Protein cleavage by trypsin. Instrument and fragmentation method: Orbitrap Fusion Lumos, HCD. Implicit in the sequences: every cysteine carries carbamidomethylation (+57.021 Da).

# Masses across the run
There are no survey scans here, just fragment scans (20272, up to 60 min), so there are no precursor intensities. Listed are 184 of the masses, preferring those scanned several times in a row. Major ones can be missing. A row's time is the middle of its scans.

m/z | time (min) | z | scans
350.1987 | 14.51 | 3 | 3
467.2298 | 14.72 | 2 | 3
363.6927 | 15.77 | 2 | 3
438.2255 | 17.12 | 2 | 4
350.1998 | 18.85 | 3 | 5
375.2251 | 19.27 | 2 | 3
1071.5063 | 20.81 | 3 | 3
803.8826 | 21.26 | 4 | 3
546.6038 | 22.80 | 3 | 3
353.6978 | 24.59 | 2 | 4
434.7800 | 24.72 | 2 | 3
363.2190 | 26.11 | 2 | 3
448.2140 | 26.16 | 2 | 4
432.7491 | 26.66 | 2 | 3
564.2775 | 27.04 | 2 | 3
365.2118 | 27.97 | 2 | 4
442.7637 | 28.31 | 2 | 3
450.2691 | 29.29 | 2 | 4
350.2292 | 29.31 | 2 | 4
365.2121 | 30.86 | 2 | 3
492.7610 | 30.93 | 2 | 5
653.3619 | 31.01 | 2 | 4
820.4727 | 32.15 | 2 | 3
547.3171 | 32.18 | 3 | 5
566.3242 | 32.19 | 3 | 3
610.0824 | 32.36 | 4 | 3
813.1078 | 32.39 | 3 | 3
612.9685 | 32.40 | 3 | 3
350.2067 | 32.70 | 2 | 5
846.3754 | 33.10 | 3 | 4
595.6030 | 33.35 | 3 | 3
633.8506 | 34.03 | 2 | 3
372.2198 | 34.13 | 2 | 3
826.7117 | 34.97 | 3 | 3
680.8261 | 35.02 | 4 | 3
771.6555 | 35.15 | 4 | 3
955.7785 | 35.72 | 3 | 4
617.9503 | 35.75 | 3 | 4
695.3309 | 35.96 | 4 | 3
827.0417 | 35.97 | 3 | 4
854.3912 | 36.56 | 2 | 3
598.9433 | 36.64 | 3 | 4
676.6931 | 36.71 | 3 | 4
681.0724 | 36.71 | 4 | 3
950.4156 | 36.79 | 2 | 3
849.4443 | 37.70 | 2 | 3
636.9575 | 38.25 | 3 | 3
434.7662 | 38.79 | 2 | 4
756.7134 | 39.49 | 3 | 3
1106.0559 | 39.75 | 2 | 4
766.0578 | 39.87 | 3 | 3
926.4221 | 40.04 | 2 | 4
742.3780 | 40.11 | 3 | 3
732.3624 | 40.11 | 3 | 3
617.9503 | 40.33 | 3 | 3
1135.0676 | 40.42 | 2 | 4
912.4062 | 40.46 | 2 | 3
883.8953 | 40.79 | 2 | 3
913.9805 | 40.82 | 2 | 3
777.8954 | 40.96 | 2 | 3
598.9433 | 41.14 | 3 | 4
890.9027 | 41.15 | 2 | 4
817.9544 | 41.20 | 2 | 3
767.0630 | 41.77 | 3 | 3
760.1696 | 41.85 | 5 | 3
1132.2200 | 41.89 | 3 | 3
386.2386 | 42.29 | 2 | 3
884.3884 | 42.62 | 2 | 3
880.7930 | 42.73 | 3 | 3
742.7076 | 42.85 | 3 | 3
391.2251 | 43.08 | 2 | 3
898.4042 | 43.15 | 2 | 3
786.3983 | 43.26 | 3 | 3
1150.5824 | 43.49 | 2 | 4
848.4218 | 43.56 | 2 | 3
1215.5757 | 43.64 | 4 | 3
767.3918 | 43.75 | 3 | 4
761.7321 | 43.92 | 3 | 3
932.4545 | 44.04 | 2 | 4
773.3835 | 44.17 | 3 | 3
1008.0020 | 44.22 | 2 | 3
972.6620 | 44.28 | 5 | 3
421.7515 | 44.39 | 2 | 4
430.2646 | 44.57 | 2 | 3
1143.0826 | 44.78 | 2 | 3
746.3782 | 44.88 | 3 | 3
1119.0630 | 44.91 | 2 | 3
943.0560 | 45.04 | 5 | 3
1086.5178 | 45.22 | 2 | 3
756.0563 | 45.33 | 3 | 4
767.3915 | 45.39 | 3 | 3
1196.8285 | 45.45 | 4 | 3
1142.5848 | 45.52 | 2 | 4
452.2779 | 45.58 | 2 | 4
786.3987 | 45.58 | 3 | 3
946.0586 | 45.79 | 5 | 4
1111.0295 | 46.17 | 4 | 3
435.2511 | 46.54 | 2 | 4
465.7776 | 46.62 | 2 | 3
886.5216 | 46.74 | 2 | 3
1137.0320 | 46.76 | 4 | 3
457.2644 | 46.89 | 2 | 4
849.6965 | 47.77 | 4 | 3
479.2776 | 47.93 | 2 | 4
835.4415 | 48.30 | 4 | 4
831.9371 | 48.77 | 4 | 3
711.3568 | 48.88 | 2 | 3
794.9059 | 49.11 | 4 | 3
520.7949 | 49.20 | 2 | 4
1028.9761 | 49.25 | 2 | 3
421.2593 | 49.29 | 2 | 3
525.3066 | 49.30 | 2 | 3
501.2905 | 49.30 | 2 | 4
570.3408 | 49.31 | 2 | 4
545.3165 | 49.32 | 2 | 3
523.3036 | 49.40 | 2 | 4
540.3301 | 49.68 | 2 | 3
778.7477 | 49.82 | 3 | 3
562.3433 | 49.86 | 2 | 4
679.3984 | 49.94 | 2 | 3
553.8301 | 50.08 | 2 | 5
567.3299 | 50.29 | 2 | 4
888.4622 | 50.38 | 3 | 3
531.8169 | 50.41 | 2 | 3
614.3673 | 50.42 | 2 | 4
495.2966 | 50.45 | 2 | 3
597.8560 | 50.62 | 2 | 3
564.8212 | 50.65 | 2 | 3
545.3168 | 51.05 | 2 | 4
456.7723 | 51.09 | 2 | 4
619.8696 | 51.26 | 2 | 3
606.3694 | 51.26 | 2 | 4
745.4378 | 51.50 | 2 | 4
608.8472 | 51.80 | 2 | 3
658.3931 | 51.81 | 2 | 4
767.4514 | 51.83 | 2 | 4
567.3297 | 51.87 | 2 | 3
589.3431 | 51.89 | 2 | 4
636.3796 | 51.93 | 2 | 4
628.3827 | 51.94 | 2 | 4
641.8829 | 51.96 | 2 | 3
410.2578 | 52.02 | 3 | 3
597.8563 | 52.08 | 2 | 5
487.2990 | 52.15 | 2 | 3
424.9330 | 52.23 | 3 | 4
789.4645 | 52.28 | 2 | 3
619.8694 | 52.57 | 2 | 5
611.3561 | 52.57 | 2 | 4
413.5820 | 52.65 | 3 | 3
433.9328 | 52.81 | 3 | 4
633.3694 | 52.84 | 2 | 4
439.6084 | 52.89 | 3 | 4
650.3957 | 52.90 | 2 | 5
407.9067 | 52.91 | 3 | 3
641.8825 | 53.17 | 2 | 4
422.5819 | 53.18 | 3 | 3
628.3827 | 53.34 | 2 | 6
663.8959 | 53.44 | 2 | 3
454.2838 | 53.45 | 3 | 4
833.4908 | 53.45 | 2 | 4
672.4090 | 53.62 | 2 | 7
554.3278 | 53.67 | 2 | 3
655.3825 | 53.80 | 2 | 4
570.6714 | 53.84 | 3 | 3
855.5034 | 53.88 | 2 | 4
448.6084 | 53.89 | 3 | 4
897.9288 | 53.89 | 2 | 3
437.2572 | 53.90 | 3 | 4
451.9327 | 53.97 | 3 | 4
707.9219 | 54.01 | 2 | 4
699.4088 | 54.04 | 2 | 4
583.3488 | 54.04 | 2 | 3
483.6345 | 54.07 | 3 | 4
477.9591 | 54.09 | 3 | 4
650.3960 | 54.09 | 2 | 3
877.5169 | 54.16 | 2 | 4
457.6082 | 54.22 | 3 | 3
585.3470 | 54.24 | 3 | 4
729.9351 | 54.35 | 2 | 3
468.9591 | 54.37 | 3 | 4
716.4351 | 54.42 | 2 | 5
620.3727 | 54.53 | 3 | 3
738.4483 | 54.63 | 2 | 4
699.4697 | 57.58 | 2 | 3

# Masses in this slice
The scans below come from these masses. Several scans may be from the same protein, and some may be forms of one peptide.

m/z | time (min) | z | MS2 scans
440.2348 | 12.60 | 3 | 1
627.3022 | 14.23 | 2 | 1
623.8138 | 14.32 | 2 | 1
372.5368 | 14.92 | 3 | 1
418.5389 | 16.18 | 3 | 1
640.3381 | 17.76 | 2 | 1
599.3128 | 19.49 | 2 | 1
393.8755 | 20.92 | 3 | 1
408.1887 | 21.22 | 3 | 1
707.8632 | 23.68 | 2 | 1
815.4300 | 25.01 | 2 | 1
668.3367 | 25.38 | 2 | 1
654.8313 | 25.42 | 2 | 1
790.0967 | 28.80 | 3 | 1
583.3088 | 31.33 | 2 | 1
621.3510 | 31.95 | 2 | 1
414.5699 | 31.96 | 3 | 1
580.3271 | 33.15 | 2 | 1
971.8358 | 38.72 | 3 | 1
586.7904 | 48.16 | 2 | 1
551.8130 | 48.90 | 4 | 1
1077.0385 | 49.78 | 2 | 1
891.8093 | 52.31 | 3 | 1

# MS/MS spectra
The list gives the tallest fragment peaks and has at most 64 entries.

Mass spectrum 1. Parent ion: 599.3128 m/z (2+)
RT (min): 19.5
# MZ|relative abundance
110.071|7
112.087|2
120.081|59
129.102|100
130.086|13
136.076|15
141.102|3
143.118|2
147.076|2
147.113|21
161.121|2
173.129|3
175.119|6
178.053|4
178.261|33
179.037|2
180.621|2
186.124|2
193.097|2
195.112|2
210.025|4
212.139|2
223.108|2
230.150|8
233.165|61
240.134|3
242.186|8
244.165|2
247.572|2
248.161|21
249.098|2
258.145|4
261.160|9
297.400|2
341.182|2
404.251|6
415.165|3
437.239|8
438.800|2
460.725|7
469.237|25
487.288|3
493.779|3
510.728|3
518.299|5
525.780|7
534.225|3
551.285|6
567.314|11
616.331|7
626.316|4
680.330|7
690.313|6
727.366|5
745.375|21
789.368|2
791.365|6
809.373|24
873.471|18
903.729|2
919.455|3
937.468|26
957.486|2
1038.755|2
Suggested sequence: FLKEEM(ox)GVTK - 99%
Peak labels: 120.08 imm. F, 129.10 y1-H2O, 130.09 y1-NH3, 147.11 y1, 230.15 y2-H2O, 233.17 a2, 240.13 int KE-H2O, 242.19 int LK, 248.16 y2, 258.15 int KE, 261.16 b2, 404.25 y4, 437.24 y8-CH4SO^2+, 460.73 y8-NH3^2+, 469.24 y8^2+, 487.29 y5-CH4SO, 493.78 y9-CH4SO^2+, 518.30 b4, 525.78 y9^2+, 534.23 int KEEM(ox), 551.29 y5, 567.31 parent-CH4SO^2+, 616.33 y6-CH4SO, 680.33 y6, 745.38 y7-CH4SO, 791.37 y7-H2O, 809.37 y7, 873.47 y8-CH4SO, 919.46 y8-H2O, 937.47 y8

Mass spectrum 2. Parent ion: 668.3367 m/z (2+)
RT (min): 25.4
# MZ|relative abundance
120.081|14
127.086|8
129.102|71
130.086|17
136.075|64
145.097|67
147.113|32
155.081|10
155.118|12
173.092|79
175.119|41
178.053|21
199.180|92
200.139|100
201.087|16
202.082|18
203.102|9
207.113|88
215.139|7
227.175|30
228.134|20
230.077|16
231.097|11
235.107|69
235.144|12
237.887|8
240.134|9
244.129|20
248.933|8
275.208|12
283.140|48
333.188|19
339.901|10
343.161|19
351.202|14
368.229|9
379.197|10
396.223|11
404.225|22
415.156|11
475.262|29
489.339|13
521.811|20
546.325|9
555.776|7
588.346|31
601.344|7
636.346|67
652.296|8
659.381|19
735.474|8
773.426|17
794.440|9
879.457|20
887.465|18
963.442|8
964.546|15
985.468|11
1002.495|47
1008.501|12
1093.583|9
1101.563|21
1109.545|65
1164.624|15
Suggested sequence: AYVDNNALAAGTR - 99%
Peak labels: 136.08 imm. Y, 175.12 y1, 207.11 a2, 235.11 b2, 333.19 y3, 404.23 y4, 415.16 int DNNA, 475.26 y5, 588.35 y6, 659.38 y7, 773.43 y8, 887.47 y9, 985.47 b10-H2O, 1002.50 y10, 1101.56 y11
Likely also present: TAAENDFVTLKK (2+, m/z 668.86): 147.11 y1, 173.09 b2, 244.13 b3, 275.21 y2, 489.34 y4, 735.47 y6, 964.55 y8, 1093.58 y9, 1164.62 y10

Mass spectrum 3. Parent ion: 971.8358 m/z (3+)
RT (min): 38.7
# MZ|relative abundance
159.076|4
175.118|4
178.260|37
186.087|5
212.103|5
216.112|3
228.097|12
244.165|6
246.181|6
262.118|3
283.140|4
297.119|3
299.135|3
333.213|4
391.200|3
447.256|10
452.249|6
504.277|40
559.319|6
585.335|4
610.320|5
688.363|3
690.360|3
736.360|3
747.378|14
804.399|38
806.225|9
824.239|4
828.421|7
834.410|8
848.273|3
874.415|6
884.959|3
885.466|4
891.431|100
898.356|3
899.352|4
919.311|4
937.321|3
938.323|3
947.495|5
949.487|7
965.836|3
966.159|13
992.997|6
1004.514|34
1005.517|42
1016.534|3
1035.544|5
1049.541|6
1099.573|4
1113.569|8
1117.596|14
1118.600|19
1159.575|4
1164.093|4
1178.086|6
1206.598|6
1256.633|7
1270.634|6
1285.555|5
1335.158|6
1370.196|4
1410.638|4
Suggested sequence: RSVLEAENSAEREALLESLQEGQQVK - 90%
Peak labels: 246.18 y2, 559.32 y5, 585.34 b5, 688.36 y6, 736.36 b13^2+, 828.42 b15^2+, 884.96 b16^2+, 885.47 b16^2+ isotope, 949.49 b17^2+, 965.84 parent-H2O^3+, 966.16 parent-NH3^3+, 993.00 b18^2+, 1016.53 y9, 1049.54 b19^2+, 1113.57 b20^2+, 1178.09 b21^2+, 1206.60 b22^2+, 1270.63 b23^2+, 1370.20 y25-H2O^2+

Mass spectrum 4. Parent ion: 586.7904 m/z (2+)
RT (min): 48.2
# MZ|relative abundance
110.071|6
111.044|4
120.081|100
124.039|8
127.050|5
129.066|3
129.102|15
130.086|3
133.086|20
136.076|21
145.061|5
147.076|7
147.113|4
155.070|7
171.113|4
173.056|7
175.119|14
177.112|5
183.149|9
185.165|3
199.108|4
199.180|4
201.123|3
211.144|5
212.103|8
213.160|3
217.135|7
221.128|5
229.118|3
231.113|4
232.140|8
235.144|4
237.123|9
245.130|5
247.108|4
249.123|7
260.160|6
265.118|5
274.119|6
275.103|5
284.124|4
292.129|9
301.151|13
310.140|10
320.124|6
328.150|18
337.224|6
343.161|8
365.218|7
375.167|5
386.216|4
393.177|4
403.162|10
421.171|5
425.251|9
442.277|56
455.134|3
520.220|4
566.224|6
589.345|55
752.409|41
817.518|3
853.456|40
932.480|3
Suggested sequence: N(deam)GFTYFPIGR - 99%
Peak labels: 120.08 imm. F, 136.08 imm. Y, 145.06 a2, 171.11 int IG, 173.06 b2, 175.12 y1, 183.15 int PI-CO, 211.14 int PI, 217.14 int FP-CO, 221.13 int FT-CO, 231.11 int FT-H2O, 232.14 y2, 237.12 int TY-CO, 245.13 int FP, 247.11 int TY-H2O, 249.12 int FT, 265.12 int TY, 292.13 a3, 320.12 b3, 393.18 a4, 403.16 b4-H2O, 421.17 b4, 425.25 y4-NH3, 442.28 y4, 566.22 b5-H2O, 589.35 y5, 752.41 y6, 853.46 y7

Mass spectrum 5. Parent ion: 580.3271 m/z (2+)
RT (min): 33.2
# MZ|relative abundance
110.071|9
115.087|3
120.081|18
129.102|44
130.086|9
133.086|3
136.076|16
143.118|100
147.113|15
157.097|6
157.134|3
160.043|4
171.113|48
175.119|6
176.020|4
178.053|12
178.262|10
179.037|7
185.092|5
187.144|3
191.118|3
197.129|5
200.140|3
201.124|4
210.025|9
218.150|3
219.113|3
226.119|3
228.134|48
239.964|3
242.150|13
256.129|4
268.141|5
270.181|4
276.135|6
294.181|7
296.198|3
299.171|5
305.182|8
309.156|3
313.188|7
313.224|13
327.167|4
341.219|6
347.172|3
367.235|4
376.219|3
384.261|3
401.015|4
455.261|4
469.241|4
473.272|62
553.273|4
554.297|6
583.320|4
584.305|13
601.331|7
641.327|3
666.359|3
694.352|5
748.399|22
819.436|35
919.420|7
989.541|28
Suggested sequence: AVGLAFQPASAK - 99%
Peak labels: 120.08 imm. F, 129.10 y1-H2O, 130.09 y1-NH3, 143.12 a2, 147.11 y1, 157.10 int VG, 171.11 b2, 191.12 int AF-CO, 200.14 a3, 201.12 y2-NH3, 218.15 y2, 219.11 int AF, 226.12 int QP, 228.13 b3, 242.15 int GLA, 256.13 int PAS, 270.18 int VGL, 276.14 int FQ, 305.18 y3, 313.22 a4, 327.17 int PASA, 341.22 b4, 347.17 int AFQ, 376.22 y4, 455.26 y5-H2O, 473.27 y5, 583.32 y6-H2O, 584.31 y6-NH3, 601.33 y6, 748.40 y7, 819.44 y8, 989.54 y10

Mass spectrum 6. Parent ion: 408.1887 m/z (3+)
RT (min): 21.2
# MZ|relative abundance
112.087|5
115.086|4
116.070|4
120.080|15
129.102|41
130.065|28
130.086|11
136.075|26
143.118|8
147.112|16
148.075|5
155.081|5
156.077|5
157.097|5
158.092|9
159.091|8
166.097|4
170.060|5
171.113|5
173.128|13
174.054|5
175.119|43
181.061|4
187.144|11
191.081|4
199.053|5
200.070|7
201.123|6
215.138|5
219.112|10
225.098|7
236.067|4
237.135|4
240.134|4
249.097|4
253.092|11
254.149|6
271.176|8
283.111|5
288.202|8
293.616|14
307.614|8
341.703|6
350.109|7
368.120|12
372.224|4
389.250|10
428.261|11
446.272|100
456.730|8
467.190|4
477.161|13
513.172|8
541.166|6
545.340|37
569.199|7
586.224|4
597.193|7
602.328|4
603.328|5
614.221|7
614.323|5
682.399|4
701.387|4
Suggested sequence: M(ox)YDDHVGTLR - 99%
Peak labels: 112.09 imm. R-NH3, 129.10 int VG-CO, 136.08 imm. Y, 157.10 int VG, 158.09 y1-NH3, 175.12 y1, 187.14 int TL-CO, 215.14 int TL, 225.10 int DH-CO, 237.14 int HV, 253.09 int DH, 271.18 y2-NH3, 283.11 a2, 288.20 y2, 341.70 y6^2+, 368.12 int DDH, 372.22 y3-NH3, 389.25 y3, 428.26 y4-H2O, 446.27 y4, 456.73 y8^2+, 467.19 int DDHV, 477.16 b4-CH4SO, 545.34 y5, 614.22 b5-CH4SO, 682.40 y6

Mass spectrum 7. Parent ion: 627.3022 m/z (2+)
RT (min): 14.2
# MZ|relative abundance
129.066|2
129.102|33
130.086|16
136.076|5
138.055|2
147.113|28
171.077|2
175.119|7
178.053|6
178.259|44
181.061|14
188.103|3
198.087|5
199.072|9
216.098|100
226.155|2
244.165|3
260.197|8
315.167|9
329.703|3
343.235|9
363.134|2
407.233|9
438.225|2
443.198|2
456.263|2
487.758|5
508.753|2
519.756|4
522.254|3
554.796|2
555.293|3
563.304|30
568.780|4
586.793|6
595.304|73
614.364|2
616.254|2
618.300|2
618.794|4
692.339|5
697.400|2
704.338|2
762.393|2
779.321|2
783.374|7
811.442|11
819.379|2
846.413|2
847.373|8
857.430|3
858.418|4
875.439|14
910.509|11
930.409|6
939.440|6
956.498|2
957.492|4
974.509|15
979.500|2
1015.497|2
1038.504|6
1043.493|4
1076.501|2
Suggested sequence: SQVNM(ox)RDM(ox)LK - 99%
Peak labels: 129.10 y1-H2O, 130.09 y1-NH3, 147.11 y1, 188.10 a2, 198.09 b2-H2O, 199.07 b2-NH3, 216.10 b2, 260.20 y2, 315.17 b3, 343.24 y3-CH4SO, 407.23 y3, 487.76 y8-CH4SO^2+, 519.76 y8^2+, 522.25 y4, 595.30 parent-CH4SO^2+, 614.36 y5-CH4SO, 618.30 parent-H2O^2+, 618.79 parent-NH3^2+, 783.37 b7-CH4SO, 819.38 a7, 847.37 b7, 875.44 y7-CH4SO, 930.41 b8-CH4SO, 939.44 y7, 974.51 y8-CH4SO, 1038.50 y8, 1043.49 b9-CH4SO

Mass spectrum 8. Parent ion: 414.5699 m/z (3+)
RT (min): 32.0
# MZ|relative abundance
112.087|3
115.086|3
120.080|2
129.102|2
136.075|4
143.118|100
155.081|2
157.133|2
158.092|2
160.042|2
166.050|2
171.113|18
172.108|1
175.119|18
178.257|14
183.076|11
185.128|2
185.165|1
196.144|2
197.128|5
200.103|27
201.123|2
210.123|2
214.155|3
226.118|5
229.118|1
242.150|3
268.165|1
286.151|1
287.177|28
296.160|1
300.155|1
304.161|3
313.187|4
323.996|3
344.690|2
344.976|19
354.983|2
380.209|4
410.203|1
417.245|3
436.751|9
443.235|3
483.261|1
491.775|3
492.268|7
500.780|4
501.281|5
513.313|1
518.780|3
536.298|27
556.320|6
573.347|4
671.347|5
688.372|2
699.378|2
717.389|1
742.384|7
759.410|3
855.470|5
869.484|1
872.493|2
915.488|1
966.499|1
Suggested sequence: GIAQLADLRER - 99%
Peak labels: 112.09 imm. R-NH3, 143.12 a2, 157.13 int IA-CO, 158.09 y1-NH3, 171.11 b2, 172.11 int AQ-CO, 175.12 y1, 185.13 int IA, 200.10 int AQ, 201.12 int DL-CO, 214.16 a3, 229.12 int DL, 242.15 b3, 286.15 y2-H2O, 287.18 y4^2+, 300.16 int LAD, 304.16 y2, 313.19 int IAQ, 344.69 y5^2+, 380.21 y6^2+, 436.75 y7^2+, 443.24 y3-NH3, 491.78 y8-H2O^2+, 492.27 y8-NH3^2+, 500.78 y8^2+, 501.28 y8^2+ isotope, 536.30 y9^2+, 556.32 y4-NH3, 573.35 y4, 671.35 y5-NH3, 688.37 y5, 742.38 y6-NH3, 759.41 y6, 855.47 y7-NH3, 872.49 y7

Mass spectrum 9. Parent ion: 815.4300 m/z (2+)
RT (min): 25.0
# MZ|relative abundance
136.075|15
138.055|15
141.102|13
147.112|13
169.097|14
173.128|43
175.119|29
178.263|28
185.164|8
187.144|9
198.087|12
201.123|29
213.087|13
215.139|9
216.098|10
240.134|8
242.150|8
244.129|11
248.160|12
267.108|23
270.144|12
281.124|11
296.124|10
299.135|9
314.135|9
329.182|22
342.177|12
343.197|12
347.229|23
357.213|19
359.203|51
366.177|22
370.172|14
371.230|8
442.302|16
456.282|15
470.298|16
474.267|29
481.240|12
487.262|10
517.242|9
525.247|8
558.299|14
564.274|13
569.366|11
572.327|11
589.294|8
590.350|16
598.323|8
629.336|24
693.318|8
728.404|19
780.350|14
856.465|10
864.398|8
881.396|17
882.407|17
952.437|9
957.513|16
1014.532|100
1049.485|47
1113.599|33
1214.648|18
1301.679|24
Suggested sequence: SLQSTVGTQVAAQPSR - 99%
Peak labels: 173.13 a2, 175.12 y1, 198.09 int QS-H2O, 201.12 b2, 216.10 int QS, 242.15 int LQ, 329.18 b3, 342.18 y3-NH3, 359.20 y3, 487.26 y4, 558.30 y5, 598.32 b6-H2O, 629.34 y6, 728.40 y7, 856.47 y8, 957.51 y9, 1014.53 y10, 1113.60 y11, 1214.65 y12, 1301.68 y13
Likely also present: EHVPSGQFPDTEAPATSETSNSR (3+, m/z 815.37): 267.11 b2, 366.18 b3, 564.27 y5, 693.32 y6, 780.35 y7, 881.40 y8, 882.41 b8, 952.44 y9, 1049.49 y10

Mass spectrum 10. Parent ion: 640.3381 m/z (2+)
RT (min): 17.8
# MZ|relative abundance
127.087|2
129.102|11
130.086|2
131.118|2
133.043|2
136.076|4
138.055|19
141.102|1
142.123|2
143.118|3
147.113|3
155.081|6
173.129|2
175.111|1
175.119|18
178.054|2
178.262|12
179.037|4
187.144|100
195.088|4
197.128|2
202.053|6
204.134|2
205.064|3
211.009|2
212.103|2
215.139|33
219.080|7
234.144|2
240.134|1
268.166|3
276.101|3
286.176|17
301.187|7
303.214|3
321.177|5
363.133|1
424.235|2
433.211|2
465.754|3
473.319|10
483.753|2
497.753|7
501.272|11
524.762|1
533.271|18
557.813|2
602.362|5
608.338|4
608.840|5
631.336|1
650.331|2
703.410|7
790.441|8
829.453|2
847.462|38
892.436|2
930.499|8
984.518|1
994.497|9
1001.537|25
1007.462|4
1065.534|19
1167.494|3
Suggested sequence: TIAM(ox)GSTEGLKR - 99%
Peak labels: 175.12 y1, 187.14 a2, 197.13 b2-H2O, 205.06 int M(ox)G, 215.14 b2, 219.08 int AM(ox), 268.17 b3-H2O, 276.10 int AM(ox)G, 286.18 b3, 303.21 y2, 363.13 int AM(ox)GS, 424.24 y8^2+, 433.21 b4, 465.75 y9-CH4SO^2+, 473.32 y4, 497.75 y9^2+, 501.27 y10-CH4SO^2+, 524.76 y10-NH3^2+, 533.27 y10^2+, 602.36 y5, 608.34 parent-CH4SO^2+, 608.84 parent-CH4SO^2+ isotope, 631.34 parent-H2O^2+, 703.41 y6, 790.44 y7, 829.45 y8-H2O, 847.46 y8, 930.50 y9-CH4SO, 994.50 y9, 1001.54 y10-CH4SO, 1065.53 y10

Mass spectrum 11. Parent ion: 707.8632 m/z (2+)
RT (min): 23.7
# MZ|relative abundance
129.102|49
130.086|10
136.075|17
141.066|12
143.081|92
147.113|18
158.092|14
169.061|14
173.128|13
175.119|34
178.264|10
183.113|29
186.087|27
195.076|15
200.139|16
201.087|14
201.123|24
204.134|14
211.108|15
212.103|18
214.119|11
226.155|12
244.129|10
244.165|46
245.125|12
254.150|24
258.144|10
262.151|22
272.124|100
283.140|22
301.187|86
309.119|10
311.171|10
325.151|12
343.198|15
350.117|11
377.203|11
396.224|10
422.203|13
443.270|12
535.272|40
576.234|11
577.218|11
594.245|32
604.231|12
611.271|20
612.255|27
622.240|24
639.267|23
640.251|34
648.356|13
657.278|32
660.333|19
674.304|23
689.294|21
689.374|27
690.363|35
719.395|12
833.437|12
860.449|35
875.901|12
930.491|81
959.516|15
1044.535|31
Suggested sequence: AAEVNPNAISATEK - 99%
Peak labels: 129.10 y1-H2O, 130.09 y1-NH3, 143.08 b2, 147.11 y1, 244.13 a3, 258.14 y2-H2O, 272.12 b3, 283.14 int PNA, 311.17 int VNP, 343.20 int AISA, 377.20 y3, 396.22 int PNAI, 535.27 y5, 648.36 y6, 719.40 y7, 833.44 y8, 930.49 y9, 1044.54 y10

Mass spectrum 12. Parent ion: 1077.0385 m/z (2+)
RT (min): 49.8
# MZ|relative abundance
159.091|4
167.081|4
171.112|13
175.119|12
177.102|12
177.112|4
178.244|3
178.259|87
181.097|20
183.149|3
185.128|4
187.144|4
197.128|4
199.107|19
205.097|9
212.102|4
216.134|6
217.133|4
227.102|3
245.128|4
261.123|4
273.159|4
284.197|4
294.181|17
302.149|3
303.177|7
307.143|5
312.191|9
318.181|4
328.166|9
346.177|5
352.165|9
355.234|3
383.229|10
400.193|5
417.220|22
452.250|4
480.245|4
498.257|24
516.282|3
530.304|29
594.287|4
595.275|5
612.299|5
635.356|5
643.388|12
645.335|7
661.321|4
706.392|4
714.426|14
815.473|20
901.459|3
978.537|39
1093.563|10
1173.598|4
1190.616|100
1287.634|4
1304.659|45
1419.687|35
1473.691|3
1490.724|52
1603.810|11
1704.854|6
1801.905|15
Suggested sequence: GFFPTLADNPDYTAIINQR - 99%
Peak labels: 171.11 int PT-CO, 175.12 y1, 177.10 a2, 181.10 int PT-H2O, 185.13 int LA, 199.11 int PT, 205.10 b2, 212.10 int NP, 217.13 int FP-CO, 245.13 int FP, 294.18 int PTL-H2O, 303.18 y2, 312.19 int PTL, 328.17 int FPT-H2O, 346.18 int FPT, 352.17 b3, 383.23 int PTLA, 400.19 y3-NH3, 417.22 y3, 498.26 int PTLAD, 530.30 y4, 612.30 int PTLADN, 643.39 y5, 645.34 b6-H2O, 661.32 int PDYTAI, 714.43 y6, 815.47 y7, 901.46 y16^2+, 978.54 y8, 1093.56 y9, 1173.60 y10-NH3, 1190.62 y10, 1287.63 y11-NH3, 1304.66 y11, 1419.69 y12, 1473.69 y13-NH3, 1490.72 y13, 1603.81 y14, 1704.85 y15, 1801.91 y16

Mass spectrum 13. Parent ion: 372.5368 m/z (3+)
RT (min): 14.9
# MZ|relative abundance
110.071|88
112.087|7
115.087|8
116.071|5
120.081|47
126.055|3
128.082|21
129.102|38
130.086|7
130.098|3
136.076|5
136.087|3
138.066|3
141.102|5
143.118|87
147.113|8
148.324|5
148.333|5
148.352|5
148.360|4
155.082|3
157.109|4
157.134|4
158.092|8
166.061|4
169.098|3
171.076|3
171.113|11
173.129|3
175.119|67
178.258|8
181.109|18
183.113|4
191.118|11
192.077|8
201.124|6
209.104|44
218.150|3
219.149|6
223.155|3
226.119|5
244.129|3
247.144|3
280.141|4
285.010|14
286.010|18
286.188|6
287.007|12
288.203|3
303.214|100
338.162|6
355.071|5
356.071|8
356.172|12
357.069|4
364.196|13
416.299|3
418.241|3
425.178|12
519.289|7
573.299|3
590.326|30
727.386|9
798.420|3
Suggested sequence: AVFAHATDKR - 99%
Peak labels: 110.07 imm. H, 112.09 imm. R-NH3, 120.08 imm. F, 143.12 a2, 157.11 y1-H2O, 158.09 y1-NH3, 171.11 b2, 175.12 y1, 181.11 int AH-CO, 209.10 int AH, 219.15 int VF-CO, 244.13 int DK, 247.14 int VF, 280.14 int AHA, 286.19 y2-NH3, 303.21 y2, 356.17 int FAH, 364.20 y6^2+, 418.24 y3, 425.18 int HATD, 519.29 y4, 573.30 y5-NH3, 590.33 y5, 727.39 y6, 798.42 y7

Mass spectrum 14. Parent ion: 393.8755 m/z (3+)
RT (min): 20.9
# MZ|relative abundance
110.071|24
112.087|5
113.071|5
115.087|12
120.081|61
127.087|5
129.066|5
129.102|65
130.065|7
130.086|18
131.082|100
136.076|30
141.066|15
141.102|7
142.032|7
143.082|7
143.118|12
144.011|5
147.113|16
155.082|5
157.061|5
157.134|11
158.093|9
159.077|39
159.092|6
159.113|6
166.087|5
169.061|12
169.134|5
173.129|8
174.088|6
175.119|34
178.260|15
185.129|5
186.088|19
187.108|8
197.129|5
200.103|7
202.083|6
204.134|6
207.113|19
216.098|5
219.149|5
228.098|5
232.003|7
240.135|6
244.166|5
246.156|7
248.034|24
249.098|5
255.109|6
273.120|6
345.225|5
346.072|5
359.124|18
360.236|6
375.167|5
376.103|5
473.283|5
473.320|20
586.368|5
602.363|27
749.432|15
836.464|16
Suggested sequence: SAANSFEIRGK - 99%
Peak labels: 112.09 imm. R-NH3, 115.09 int AA-CO, 120.08 imm. F, 129.10 y1-H2O, 130.09 y1-NH3, 131.08 a2, 141.07 b2-H2O, 143.08 int AA, 147.11 y1, 158.09 int AN-CO, 159.08 b2, 174.09 int NS-CO, 186.09 int AN, 187.11 y2-NH3, 202.08 int NS, 204.13 y2, 255.11 int ANS-H2O, 273.12 int ANS, 360.24 y3, 473.32 y4, 602.36 y5, 749.43 y6, 836.46 y7

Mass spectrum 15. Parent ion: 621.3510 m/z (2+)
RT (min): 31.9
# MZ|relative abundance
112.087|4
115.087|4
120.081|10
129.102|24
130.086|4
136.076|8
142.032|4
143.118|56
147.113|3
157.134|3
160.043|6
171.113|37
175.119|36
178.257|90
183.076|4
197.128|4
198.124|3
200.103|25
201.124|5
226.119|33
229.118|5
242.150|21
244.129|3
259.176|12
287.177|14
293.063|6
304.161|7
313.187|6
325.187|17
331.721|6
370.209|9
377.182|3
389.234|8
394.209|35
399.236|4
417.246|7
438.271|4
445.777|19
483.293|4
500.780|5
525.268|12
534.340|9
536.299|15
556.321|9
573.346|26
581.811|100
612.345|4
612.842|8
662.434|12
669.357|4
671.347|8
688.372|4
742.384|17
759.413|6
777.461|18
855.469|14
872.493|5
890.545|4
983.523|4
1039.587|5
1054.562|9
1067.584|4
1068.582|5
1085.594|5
The same neutral mass as scan 8, at another charge and at about the same time. Recurring here: that scan's y1, y2, y4, y5, y6, y7, y8^2+ and y9^2+.
Suggested sequence: GIAQLADLRER - 98%
Peak labels: 112.09 imm. R-NH3, 143.12 a2, 171.11 b2, 175.12 y1, 242.15 b3, 304.16 y2, 313.19 int IAQ, 370.21 b4, 399.24 int LRE, 483.29 b5, 500.78 y8^2+, 536.30 y9^2+, 556.32 y4-NH3, 573.35 y4, 612.35 parent-H2O^2+, 612.84 parent-NH3^2+, 669.36 b7, 671.35 y5-NH3, 688.37 y5, 742.38 y6-NH3, 759.41 y6, 855.47 y7-NH3, 872.49 y7, 983.52 y8-NH3, 1039.59 a10, 1054.56 y9-NH3, 1067.58 b10, 1068.58 b10 isotope

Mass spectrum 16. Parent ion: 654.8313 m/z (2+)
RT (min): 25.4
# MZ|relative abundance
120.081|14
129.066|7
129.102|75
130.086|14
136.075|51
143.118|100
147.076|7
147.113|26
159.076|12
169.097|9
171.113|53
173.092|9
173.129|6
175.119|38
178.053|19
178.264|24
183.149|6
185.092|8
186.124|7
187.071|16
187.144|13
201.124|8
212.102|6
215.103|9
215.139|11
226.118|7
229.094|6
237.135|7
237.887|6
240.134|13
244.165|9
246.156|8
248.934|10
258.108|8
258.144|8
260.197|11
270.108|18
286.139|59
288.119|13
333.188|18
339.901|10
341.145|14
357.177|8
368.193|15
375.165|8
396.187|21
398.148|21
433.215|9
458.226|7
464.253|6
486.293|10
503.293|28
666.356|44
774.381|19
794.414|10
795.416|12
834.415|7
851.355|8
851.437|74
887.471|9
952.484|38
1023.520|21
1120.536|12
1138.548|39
Suggested sequence: AVDATGQYGLSAR - 99%
Peak labels: 136.08 imm. Y, 143.12 a2, 159.08 int TG, 171.11 b2, 173.09 int AT, 173.13 int LS-CO, 175.12 y1, 187.07 int DA, 201.12 int LS, 215.10 int VD, 246.16 y2, 258.14 a3, 270.11 int DAT-H2O, 286.14 b3, 288.12 int DAT, 333.19 y3, 357.18 b4, 458.23 b5, 503.29 y5, 666.36 y6, 794.41 y7, 834.42 y8-NH3, 851.44 y8, 952.48 y9, 1023.52 y10, 1120.54 y11-H2O, 1138.55 y11

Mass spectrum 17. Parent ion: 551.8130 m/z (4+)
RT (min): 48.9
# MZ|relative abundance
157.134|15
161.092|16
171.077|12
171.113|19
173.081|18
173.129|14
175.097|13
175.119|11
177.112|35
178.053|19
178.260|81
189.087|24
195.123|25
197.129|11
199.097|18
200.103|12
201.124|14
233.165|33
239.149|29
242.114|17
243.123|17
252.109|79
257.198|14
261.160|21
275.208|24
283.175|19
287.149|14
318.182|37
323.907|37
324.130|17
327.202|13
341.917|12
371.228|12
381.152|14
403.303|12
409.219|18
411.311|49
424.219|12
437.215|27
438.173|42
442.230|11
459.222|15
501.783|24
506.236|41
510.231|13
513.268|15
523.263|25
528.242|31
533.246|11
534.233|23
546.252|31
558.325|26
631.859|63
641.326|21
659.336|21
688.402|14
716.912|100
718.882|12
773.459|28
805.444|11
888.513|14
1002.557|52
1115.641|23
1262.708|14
Suggested sequence: TSAAQSLIGLFLNDQELKKK - 99%
Peak labels: 161.09 a2, 171.08 b2-H2O, 189.09 b2, 242.11 b3-H2O, 257.20 y2-H2O, 275.21 y2, 318.18 int GLF, 371.23 int ELK, 403.30 y3, 459.22 b5, 501.78 y8^2+, 528.24 b6-H2O, 546.25 b6, 558.33 y9^2+, 631.86 y10^2+, 641.33 b7-H2O, 659.34 b7, 688.40 y11^2+, 716.91 y12^2+, 773.46 y13^2+, 888.51 y7, 1002.56 y8, 1115.64 y9, 1262.71 y10

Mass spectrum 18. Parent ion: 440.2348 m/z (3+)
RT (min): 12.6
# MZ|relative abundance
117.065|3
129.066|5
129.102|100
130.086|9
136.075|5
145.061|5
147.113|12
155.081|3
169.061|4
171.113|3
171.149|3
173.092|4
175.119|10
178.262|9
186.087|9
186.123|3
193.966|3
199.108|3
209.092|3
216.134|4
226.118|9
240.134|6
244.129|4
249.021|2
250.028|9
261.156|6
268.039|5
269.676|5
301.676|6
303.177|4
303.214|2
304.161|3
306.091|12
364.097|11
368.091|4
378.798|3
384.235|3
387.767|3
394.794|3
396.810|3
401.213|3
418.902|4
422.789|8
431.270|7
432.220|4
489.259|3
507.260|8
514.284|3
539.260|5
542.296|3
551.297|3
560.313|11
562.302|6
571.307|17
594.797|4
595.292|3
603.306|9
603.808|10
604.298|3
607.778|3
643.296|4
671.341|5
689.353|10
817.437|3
Suggested sequence: INRM(ox)VEEQRK - 99%
Peak labels: 129.10 y1-H2O, 130.09 y1-NH3, 147.11 y1, 303.21 y2, 384.24 b3, 418.90 parent-CH4SO^3+, 431.27 y3, 560.31 y4, 571.31 y9-CH4SO^2+, 594.80 y9-NH3^2+, 603.31 y9^2+, 603.81 y9^2+ isotope, 671.34 y5-H2O, 689.35 y5

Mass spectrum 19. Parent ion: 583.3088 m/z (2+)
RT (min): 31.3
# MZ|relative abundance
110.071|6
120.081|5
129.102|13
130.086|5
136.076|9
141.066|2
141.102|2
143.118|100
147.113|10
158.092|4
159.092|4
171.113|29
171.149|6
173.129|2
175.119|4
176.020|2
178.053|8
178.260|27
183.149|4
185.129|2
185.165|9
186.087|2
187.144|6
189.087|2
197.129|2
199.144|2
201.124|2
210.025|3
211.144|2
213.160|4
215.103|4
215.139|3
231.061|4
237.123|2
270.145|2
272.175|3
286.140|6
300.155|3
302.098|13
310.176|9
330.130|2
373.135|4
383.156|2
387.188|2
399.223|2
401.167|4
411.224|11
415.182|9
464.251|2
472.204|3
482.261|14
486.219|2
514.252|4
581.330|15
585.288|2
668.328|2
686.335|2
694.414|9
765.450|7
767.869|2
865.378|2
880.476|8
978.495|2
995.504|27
Suggested sequence: AVDDAIVATYK - 99%
Peak labels: 129.10 y1-H2O, 130.09 y1-NH3, 136.08 imm. Y, 143.12 a2, 147.11 y1, 171.11 b2, 185.13 int AI, 185.17 int IV-CO, 213.16 int IV, 215.10 int VD, 231.06 int DD, 286.14 b3, 300.16 int DAI, 302.10 int DDA, 310.18 y2, 330.13 int VDD, 383.16 b4-H2O, 399.22 int DAIV, 401.17 b4, 411.22 y3, 415.18 int DDAI, 464.25 y4-H2O, 472.20 b5, 482.26 y4, 581.33 y5, 585.29 b6, 694.41 y6, 765.45 y7, 880.48 y8, 995.50 y9

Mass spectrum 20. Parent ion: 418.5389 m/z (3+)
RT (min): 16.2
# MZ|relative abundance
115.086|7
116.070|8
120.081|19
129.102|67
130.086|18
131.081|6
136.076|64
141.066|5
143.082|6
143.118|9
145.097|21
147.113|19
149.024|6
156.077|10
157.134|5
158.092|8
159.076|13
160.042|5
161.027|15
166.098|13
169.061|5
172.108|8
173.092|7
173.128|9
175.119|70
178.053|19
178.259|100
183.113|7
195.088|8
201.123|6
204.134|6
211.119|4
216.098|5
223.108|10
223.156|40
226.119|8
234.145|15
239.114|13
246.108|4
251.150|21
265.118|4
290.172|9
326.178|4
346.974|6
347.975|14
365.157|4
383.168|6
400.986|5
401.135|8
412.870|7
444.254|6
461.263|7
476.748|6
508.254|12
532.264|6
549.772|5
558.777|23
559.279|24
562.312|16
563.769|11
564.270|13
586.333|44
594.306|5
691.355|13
Suggested sequence: HTGSYETFRR - 99%
Peak labels: 120.08 imm. F, 136.08 imm. Y, 158.09 y1-NH3, 175.12 y1, 211.12 a2, 239.11 b2, 246.11 int TGS, 290.17 y4^2+, 365.16 b4-H2O, 383.17 b4, 461.26 y3-NH3, 508.25 y8^2+, 549.77 y9-H2O^2+, 558.78 y9^2+, 559.28 y9^2+ isotope, 562.31 y4-NH3, 691.36 y5-NH3

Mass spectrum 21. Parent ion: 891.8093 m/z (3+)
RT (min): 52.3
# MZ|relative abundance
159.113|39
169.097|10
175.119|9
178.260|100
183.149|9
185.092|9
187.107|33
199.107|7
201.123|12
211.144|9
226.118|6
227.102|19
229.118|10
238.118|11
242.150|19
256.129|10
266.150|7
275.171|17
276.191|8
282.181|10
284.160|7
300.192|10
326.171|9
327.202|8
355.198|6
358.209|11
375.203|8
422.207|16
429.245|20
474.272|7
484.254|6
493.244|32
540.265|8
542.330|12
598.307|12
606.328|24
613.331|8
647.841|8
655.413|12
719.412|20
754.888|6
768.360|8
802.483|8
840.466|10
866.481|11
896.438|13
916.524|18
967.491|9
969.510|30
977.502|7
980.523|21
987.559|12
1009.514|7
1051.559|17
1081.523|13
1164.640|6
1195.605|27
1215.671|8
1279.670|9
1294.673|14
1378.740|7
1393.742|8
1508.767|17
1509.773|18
Suggested sequence: SVLQNAAREPEVVDLANFLIAM(ox)GAK at M+1 - 99%
Peak labels: 159.11 a2, 169.10 b2-H2O, 187.11 b2, 199.11 int EP-CO, 201.12 y2-NH3, 227.10 int EP, 229.12 int EV, 242.15 int LQ, 275.17 y3, 282.18 b3-H2O, 300.19 b3, 326.17 int PEV, 358.21 y4-CH4SO, 375.20 int NFL, 422.21 y4, 429.25 y5-CH4SO, 493.24 y5, 540.27 int PEVVD, 542.33 y6-CH4SO, 598.31 b11^2+, 606.33 y6, 613.33 b6, 647.84 b12^2+, 655.41 y7-CH4SO, 719.41 y7, 754.89 b14^2+, 802.48 y8-CH4SO, 840.47 b8, 866.48 y8, 916.52 y9-CH4SO, 969.51 b9, 977.50 b18^2+, 980.52 y9, 987.56 y10-CH4SO, 1051.56 y10, 1164.64 y11, 1195.61 b11, 1215.67 y12-CH4SO, 1279.67 y12, 1294.67 b12, 1378.74 y13, 1393.74 b13, 1508.77 b14, 1509.77 b14 isotope

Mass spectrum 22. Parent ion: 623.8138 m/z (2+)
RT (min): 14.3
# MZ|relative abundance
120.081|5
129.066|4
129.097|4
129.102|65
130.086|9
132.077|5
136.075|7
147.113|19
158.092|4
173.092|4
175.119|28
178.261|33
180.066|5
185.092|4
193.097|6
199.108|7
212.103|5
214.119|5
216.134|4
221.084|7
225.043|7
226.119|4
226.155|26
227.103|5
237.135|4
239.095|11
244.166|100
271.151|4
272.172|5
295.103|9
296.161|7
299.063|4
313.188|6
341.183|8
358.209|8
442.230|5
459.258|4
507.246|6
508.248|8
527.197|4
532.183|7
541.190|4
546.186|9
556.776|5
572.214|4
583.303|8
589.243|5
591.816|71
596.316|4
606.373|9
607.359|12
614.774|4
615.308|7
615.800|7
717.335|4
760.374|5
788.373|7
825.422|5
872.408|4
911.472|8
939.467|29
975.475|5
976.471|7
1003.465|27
Suggested sequence: NRELM(ox)GATNPK - 99%
Peak labels: 129.10 y1-H2O, 130.09 y1-NH3, 147.11 y1, 226.16 y2-H2O, 244.17 y2, 271.15 b2, 341.18 y3-NH3, 358.21 y3, 442.23 y4-NH3, 459.26 y4, 591.82 parent-CH4SO^2+, 596.32 b5-CH4SO, 717.34 b6, 760.37 a7, 788.37 b7, 825.42 b8-CH4SO, 939.47 b9-CH4SO, 975.48 a9, 976.47 y9, 1003.47 b9

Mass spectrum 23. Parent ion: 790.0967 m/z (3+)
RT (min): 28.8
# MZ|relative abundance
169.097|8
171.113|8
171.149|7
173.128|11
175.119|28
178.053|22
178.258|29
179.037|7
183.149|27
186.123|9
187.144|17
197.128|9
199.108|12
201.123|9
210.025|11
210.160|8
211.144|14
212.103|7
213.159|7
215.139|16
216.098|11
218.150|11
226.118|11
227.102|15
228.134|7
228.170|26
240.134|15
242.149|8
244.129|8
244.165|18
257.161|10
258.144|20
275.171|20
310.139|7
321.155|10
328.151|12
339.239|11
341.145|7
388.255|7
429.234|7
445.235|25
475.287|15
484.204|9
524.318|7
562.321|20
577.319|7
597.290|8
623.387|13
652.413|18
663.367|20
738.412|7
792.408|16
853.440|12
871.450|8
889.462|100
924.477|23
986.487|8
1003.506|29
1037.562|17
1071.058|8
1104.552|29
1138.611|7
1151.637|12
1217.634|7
Suggested sequence: KVPLKANVDDALTNPETSSIQK - 99%
Peak labels: 173.13 int SI-CO, 187.14 int LT-CO, 197.13 int VP, 199.11 int PE-CO, 201.12 int SI, 210.16 b2-H2O, 211.14 b2-NH3, 212.10 int NP, 215.14 int LT, 216.10 int TN, 227.10 int PE, 228.17 b2, 242.15 int IQ, 257.16 y2-H2O, 258.14 y2-NH3, 275.17 y2, 310.14 int PET-H2O, 328.15 int PET, 339.24 int PLK, 341.15 int NPE, 388.26 y3, 445.24 y8^2+, 475.29 y4, 524.32 int PLKAN, 562.32 y5, 623.39 int PLKANV, 663.37 y6, 792.41 y7, 871.45 y8-H2O, 889.46 y8, 986.49 y9-NH3, 1003.51 y9, 1071.06 y20^2+, 1104.55 y10, 1151.64 b11, 1217.63 y11

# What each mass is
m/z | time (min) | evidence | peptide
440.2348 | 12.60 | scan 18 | INRM(ox)VEEQRK
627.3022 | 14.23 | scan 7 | SQVNM(ox)RDM(ox)LK
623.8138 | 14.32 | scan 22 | NRELM(ox)GATNPK
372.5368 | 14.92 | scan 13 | AVFAHATDKR
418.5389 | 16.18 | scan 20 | HTGSYETFRR
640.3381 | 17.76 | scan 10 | TIAM(ox)GSTEGLKR
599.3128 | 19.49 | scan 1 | FLKEEM(ox)GVTK
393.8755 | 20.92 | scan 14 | SAANSFEIRGK
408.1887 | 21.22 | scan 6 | M(ox)YDDHVGTLR
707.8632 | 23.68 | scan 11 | AAEVNPNAISATEK
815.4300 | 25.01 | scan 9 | SLQSTVGTQVAAQPSR
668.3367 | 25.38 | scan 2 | AYVDNNALAAGTR
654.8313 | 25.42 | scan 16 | AVDATGQYGLSAR
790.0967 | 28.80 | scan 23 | KVPLKANVDDALTNPETSSIQK
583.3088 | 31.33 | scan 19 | AVDDAIVATYK
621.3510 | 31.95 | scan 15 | GIAQLADLRER
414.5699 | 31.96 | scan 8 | GIAQLADLRER
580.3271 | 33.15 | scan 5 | AVGLAFQPASAK
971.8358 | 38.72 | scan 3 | RSVLEAENSAEREALLESLQEGQQVK
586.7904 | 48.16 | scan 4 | N(deam)GFTYFPIGR
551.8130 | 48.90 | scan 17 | TSAAQSLIGLFLNDQELKKK
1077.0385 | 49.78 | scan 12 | GFFPTLADNPDYTAIINQR
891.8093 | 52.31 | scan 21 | SVLQNAAREPEVVDLANFLIAM(ox)GAK at M+1